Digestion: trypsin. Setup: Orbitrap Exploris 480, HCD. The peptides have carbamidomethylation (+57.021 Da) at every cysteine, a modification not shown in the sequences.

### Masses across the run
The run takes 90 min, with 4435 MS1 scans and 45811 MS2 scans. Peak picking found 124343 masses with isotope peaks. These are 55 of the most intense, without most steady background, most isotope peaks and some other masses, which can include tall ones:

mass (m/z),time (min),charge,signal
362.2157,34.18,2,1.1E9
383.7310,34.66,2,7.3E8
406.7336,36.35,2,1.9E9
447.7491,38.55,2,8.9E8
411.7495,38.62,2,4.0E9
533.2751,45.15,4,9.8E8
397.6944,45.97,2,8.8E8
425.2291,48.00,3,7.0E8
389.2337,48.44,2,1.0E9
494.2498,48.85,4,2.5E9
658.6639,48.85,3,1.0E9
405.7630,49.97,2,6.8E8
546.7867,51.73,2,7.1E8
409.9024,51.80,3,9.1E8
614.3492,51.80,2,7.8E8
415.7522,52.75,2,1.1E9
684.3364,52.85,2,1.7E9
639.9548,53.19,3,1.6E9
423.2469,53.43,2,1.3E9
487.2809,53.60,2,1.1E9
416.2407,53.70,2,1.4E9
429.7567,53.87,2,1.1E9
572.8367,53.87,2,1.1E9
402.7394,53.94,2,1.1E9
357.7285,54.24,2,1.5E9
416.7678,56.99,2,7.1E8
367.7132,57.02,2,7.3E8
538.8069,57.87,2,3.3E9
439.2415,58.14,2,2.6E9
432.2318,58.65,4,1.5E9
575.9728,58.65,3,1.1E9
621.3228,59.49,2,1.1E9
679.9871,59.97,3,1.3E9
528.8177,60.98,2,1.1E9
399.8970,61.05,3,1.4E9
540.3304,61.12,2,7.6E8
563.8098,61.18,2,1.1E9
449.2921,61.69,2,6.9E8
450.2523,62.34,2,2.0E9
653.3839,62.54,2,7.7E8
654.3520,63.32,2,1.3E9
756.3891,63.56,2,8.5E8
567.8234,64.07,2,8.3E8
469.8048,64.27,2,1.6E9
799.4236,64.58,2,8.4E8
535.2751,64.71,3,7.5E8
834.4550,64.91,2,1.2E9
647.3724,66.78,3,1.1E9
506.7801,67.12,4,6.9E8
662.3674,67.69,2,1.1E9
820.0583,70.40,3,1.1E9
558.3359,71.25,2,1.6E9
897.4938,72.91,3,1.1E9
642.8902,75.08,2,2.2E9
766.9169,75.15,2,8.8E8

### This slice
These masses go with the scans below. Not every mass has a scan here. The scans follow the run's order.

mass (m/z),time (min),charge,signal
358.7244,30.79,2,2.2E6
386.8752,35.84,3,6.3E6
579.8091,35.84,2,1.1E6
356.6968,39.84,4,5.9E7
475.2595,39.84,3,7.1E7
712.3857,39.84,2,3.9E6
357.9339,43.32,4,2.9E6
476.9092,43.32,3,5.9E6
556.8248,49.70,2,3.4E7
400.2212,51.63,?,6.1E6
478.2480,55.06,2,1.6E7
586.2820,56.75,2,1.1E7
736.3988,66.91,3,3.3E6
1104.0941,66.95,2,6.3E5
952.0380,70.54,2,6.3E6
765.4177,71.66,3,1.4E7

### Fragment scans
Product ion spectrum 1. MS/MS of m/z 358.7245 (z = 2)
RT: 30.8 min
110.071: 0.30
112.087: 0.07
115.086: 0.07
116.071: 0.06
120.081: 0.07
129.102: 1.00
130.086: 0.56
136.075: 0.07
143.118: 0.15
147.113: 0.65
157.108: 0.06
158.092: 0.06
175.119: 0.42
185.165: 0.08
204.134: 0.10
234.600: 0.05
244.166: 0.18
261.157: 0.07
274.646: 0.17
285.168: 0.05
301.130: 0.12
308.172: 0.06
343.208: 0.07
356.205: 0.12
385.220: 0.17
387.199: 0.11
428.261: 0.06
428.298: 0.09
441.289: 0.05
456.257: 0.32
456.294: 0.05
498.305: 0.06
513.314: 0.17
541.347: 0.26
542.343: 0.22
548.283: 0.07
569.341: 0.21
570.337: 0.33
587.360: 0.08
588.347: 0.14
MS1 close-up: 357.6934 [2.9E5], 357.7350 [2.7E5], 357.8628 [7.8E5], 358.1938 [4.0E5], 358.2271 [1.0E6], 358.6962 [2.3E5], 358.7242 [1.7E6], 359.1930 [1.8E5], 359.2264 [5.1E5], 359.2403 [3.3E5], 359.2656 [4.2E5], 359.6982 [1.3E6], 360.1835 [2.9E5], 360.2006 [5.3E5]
Assignment: RVSLGGK (98%)
Ions assigned: 147.113: y1, 204.134: y2, 261.157: y3, 343.208: b3, 456.294: b4, 513.314: b5, 570.337: b6, 129.102: y1-H2O, 130.086: y1-NH3, 428.298: a4, 542.343: a6, 112.087: immonium R-NH3

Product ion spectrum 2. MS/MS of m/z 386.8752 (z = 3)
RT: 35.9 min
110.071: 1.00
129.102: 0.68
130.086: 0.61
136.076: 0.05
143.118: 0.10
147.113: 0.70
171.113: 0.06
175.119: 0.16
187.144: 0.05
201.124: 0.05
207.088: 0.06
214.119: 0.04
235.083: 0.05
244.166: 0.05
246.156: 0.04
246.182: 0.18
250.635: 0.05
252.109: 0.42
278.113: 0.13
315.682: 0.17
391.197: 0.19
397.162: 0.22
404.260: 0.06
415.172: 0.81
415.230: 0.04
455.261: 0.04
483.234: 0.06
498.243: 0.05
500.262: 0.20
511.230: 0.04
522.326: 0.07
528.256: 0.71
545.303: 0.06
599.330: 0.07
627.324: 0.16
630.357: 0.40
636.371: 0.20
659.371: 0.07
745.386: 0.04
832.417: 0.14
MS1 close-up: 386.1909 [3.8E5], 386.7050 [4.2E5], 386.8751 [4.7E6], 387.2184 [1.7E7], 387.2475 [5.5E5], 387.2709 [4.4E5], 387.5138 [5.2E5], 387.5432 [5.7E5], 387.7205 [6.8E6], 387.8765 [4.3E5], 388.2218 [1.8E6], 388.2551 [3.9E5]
Assignment: IGGVSDPETKR (90%)
Ions assigned: 175.119: y1, 404.260: y3, 630.357: y5, 315.682: y5(2+), 745.386: y6, 832.417: y7, 171.113: b2, 143.118: a2

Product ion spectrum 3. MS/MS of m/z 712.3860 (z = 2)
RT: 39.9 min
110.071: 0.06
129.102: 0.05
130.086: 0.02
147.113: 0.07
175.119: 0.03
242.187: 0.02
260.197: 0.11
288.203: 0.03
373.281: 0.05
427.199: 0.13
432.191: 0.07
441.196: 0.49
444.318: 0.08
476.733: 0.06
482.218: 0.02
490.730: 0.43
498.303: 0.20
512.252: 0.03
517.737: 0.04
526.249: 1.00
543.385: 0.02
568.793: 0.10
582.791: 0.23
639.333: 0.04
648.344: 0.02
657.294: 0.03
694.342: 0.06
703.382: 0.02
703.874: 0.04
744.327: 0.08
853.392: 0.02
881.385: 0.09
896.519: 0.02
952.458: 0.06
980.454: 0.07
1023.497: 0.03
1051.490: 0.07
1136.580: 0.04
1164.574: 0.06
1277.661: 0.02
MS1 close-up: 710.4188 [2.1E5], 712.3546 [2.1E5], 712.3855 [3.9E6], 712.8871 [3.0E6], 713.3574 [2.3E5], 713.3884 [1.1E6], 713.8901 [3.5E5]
Assignment: RQQDESHVAILK (99%)
Ions assigned: 147.113: y1, 260.197: y2, 373.281: y3, 444.318: y4, 543.385: y5, 896.519: y8, 657.294: b5, 744.327: b6, 881.385: b7, 441.196: b7(2+), 980.454: b8, 490.730: b8(2+), 1051.490: b9, 526.249: b9(2+), 1164.574: b10, 582.791: b10(2+), 1277.661: b11, 639.333: b11(2+), 129.102: y1-H2O, 130.086: y1-NH3, 242.187: y2-H2O, 432.191: b7-H2O(2+), 482.218: b8-NH3(2+), 517.737: b9-NH3(2+), 853.392: a7, 952.458: a8, 1023.497: a9, 1136.580: a10, 703.382: precursor-H2O(2+), 703.874: precursor-NH3(2+), 110.071: immonium H

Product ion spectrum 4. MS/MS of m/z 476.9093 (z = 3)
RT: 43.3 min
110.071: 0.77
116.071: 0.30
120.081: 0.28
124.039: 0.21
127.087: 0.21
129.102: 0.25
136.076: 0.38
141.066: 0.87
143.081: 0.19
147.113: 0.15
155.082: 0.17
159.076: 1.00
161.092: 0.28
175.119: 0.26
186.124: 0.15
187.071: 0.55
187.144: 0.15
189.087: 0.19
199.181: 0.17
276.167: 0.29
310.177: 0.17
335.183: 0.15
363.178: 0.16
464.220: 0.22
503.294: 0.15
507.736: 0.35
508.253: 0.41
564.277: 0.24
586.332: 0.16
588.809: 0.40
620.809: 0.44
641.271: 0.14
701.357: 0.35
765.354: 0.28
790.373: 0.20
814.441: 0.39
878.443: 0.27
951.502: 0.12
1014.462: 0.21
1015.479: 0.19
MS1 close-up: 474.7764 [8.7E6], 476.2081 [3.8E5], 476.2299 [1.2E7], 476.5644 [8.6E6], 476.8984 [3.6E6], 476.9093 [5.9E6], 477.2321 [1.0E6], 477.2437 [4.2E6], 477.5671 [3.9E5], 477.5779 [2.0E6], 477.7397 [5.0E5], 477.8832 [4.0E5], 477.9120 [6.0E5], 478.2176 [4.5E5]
Assignment: STIISHDDIHYK (99%)
Ions assigned: 147.113: y1, 310.177: y2, 790.373: y6, 464.220: y7(2+), 1014.462: y8, 507.736: y8(2+), 564.277: y9(2+), 189.087: b2, 129.102: y1-H2O, 161.092: a2, 110.071: immonium H, 136.076: immonium Y

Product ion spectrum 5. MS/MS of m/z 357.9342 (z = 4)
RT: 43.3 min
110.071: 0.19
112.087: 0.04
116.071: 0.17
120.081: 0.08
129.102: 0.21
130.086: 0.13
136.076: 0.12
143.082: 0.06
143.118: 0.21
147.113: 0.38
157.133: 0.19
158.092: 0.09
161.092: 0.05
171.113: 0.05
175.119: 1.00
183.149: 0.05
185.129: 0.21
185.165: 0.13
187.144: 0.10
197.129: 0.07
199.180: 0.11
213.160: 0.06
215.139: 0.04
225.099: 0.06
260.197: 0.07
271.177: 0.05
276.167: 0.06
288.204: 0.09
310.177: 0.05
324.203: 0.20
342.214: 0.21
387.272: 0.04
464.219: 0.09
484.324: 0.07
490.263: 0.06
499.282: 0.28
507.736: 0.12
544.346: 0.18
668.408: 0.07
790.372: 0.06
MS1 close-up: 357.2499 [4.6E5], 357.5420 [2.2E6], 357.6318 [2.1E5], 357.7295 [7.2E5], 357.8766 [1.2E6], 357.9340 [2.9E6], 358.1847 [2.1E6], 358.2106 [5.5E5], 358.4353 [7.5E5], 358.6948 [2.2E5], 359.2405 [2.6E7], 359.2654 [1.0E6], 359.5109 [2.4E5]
The same neutral mass as scan 4, in a different charge state and at about the same time. Shared peaks include that scan's y1, y2, y6, y7(2+) and y8(2+).
Assignment: STIISHDDIHYK (90%)
Ions assigned: 147.113: y1, 310.177: y2, 790.372: y6, 464.219: y7(2+), 507.736: y8(2+), 129.102: y1-H2O, 130.086: y1-NH3, 161.092: a2, 110.071: immonium H, 136.076: immonium Y

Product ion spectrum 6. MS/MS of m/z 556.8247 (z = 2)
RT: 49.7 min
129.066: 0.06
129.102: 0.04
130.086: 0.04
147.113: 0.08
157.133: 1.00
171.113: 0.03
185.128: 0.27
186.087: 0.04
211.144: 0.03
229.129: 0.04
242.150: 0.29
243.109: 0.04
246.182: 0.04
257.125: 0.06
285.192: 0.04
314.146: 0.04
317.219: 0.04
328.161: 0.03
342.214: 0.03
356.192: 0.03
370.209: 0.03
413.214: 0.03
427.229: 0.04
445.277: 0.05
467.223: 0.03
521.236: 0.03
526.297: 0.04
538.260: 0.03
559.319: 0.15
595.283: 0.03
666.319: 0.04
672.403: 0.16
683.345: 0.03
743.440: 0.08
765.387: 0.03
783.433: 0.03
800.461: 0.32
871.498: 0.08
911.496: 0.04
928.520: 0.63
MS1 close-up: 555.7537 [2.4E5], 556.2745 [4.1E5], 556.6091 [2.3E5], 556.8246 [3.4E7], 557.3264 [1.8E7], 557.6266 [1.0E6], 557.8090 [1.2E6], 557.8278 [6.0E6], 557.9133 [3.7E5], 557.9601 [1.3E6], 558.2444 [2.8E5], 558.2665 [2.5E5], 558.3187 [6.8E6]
Assignment: AIGAGALNQAVK (99%)
Ions assigned: 147.113: y1, 246.182: y2, 317.219: y3, 445.277: y4, 559.319: y5, 672.403: y6, 743.440: y7, 800.461: y8, 871.498: y9, 928.520: y10, 185.128: b2, 242.150: b3, 370.209: b5, 129.102: y1-H2O, 130.086: y1-NH3, 783.433: y8-NH3, 911.496: y10-NH3, 157.133: a2, 342.214: a5, 129.066: internal GA, 171.113: internal IG, 186.087: internal GAG, 243.109: internal NQ, 257.125: internal GAGA, 314.146: internal NQA, 356.192: internal LNQ, 413.214: internal NQAV, 427.229: internal ALNQ

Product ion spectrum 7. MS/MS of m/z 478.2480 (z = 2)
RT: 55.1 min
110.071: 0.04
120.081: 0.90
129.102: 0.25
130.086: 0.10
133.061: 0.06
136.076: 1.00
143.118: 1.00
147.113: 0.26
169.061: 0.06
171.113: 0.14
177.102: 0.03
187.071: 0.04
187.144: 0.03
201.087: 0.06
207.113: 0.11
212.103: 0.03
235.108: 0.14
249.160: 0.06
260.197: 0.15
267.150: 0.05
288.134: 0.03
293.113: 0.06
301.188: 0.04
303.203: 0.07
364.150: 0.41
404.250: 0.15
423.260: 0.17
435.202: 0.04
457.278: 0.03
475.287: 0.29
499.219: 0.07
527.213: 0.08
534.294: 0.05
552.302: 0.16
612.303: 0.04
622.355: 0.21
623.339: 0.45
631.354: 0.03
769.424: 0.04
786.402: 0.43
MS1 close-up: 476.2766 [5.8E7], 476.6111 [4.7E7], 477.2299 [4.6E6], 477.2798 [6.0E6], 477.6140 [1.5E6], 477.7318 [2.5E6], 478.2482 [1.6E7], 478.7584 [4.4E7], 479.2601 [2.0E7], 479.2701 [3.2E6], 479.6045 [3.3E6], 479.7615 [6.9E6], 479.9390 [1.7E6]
Assignment: EGFFATGVK (99%)
Ions assigned: 147.113: y1, 303.203: y3, 404.250: y4, 475.287: y5, 622.355: y6, 769.424: y7, 187.071: b2, 129.102: y1-H2O, 130.086: y1-NH3, 457.278: y5-H2O, 169.061: b2-H2O, 120.081: immonium F
Likely also present: GLYAEYLK [z=2] - 171.113: b2, 260.197: y2, 423.260: y3, 552.302: y4, 623.339: y5, 786.402: y6

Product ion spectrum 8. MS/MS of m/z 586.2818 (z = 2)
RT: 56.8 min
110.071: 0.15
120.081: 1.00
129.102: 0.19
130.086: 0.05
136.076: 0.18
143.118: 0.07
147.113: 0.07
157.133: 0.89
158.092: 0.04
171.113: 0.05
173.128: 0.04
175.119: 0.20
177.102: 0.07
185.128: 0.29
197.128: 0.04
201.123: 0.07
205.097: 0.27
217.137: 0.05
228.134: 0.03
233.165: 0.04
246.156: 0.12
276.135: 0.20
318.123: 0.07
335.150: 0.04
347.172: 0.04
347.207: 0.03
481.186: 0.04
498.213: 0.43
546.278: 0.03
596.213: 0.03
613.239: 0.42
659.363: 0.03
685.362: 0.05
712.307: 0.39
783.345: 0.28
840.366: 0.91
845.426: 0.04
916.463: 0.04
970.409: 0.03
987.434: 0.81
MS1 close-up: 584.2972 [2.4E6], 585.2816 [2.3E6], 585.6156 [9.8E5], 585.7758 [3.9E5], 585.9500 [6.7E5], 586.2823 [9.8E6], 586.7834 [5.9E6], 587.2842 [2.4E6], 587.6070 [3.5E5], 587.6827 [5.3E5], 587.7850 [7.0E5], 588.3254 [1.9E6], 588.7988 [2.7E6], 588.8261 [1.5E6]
Assignment: AIFGAVDYCR (99%)
Ions assigned: 175.119: y1, 335.150: y2, 498.213: y3, 613.239: y4, 712.307: y5, 783.345: y6, 840.366: y7, 987.434: y8, 185.128: b2, 158.092: y1-NH3, 318.123: y2-NH3, 481.186: y3-NH3, 596.213: y4-NH3, 970.409: y8-NH3, 157.133: a2, 143.118: internal AV-CO, 171.113: internal AV, 177.102: internal FG-CO, 205.097: internal FG, 228.134: internal GAV, 276.135: internal FGA, 120.081: immonium F, 136.076: immonium Y

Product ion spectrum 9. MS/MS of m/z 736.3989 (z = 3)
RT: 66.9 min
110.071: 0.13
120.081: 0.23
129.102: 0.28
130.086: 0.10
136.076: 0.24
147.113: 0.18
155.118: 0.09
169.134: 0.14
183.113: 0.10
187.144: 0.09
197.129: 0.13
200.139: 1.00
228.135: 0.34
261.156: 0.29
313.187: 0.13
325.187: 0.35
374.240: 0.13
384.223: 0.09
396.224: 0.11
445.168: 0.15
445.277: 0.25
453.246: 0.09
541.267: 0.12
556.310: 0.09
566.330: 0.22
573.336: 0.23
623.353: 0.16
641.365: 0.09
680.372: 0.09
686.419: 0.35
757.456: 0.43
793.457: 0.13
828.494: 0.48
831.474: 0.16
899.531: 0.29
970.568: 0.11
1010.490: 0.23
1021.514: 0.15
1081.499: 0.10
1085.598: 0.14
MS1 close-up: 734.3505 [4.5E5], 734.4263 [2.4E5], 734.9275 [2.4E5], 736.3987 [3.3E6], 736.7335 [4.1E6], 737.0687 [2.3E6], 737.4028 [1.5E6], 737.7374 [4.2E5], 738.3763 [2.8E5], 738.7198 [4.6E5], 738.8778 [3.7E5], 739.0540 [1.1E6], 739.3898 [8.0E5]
Assignment: NIPVQAGLGGGSADAAAALQALNK (99%)
Ions assigned: 147.113: y1, 261.156: y2, 374.240: y3, 445.277: y4, 573.336: y5, 686.419: y6, 757.456: y7, 828.494: y8, 899.531: y9, 970.568: y10, 1085.598: y11, 228.135: b2, 325.187: b3, 623.353: b6, 680.372: b7, 793.457: b8, 129.102: y1-H2O, 130.086: y1-NH3, 556.310: y5-NH3, 200.139: a2, 169.134: internal PV-CO, 197.129: internal PV, 313.187: internal ALQ, 384.223: internal AALQ, 396.224: internal PVQA, 453.246: internal PVQAG, 566.330: internal PVQAGL

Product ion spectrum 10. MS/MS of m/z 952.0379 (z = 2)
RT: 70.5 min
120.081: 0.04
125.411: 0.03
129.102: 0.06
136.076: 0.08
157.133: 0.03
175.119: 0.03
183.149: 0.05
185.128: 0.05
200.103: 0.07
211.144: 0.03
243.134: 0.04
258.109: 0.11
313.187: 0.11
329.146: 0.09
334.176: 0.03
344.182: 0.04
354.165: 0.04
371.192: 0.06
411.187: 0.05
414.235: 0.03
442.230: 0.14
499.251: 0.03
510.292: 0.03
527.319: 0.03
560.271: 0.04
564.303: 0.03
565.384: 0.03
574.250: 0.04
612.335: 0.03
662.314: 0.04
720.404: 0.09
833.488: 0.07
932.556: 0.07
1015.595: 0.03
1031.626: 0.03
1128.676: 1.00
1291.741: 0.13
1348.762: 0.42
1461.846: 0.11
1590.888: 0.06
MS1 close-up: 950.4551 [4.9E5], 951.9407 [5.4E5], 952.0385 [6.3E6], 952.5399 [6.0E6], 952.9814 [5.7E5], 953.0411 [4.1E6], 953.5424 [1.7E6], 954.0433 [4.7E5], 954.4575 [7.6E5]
Assignment: IAQELGYPVVIRPAYTL (99%)
Ions assigned: 564.303: y5, 720.404: y6, 833.488: y7, 932.556: y8, 1031.626: y9, 1128.676: y10, 1291.741: y11, 1348.762: y12, 1461.846: y13, 1590.888: y14, 185.128: b2, 313.187: b3, 442.230: b4, 612.335: b6, 157.133: a2, 414.235: a4, 200.103: internal AQ, 243.134: internal EL, 258.109: internal QE, 329.146: internal AQE, 334.176: internal LGY, 371.192: internal QEL, 565.384: internal PVVIR, 136.076: immonium Y

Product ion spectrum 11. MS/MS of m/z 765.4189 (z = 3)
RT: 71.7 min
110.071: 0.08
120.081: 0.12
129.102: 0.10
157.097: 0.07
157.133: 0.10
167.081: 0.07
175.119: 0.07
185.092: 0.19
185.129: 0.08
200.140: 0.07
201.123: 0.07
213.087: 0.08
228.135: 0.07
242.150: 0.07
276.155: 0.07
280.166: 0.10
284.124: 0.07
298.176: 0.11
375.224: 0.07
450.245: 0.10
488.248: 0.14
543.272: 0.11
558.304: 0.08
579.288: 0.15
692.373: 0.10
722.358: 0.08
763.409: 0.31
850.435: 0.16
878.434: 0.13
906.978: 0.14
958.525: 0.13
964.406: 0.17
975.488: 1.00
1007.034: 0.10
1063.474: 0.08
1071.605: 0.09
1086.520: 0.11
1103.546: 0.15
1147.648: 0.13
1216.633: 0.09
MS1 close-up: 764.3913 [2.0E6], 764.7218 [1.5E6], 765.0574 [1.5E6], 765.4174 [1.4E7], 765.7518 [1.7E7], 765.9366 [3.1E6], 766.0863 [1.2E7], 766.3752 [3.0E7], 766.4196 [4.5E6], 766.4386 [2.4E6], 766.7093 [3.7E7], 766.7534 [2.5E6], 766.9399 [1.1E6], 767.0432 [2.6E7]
Assignment: IAPSILSADFAHLGDQVALVEK (90%)
Ions assigned: 276.155: y2, 375.224: y3, 958.525: y9, 1071.605: y10, 850.435: y16(2+), 906.978: y17(2+), 1007.034: y19(2+), 185.129: b2, 129.102: y1-H2O, 157.133: a2, 280.166: internal PSI-H2O, 298.176: internal PSI, 110.071: immonium H, 120.081: immonium F
Likely also present: MGDTVTFETVIQPDALEFQR [z=3] - 175.119: y1, 450.245: y3, 579.288: y4, 692.373: y5, 763.409: y6, 878.434: y7, 975.488: y8, 1103.546: y9, 1216.633: y10

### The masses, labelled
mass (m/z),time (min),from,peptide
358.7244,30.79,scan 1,RVSLGGK
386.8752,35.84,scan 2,IGGVSDPETKR
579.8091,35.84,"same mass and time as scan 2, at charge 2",IGGVSDPETKR
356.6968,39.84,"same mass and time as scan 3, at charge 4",RQQDESHVAILK
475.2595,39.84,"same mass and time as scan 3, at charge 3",RQQDESHVAILK
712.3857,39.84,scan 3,RQQDESHVAILK
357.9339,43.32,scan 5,STIISHDDIHYK
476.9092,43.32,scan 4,STIISHDDIHYK
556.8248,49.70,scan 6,AIGAGALNQAVK
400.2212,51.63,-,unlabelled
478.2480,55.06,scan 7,EGFFATGVK
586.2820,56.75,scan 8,AIFGAVDYCR
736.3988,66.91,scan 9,NIPVQAGLGGGSADAAAALQALNK
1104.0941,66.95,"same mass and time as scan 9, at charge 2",NIPVQAGLGGGSADAAAALQALNK
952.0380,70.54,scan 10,IAQELGYPVVIRPAYTL
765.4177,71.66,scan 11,IAPSILSADFAHLGDQVALVEK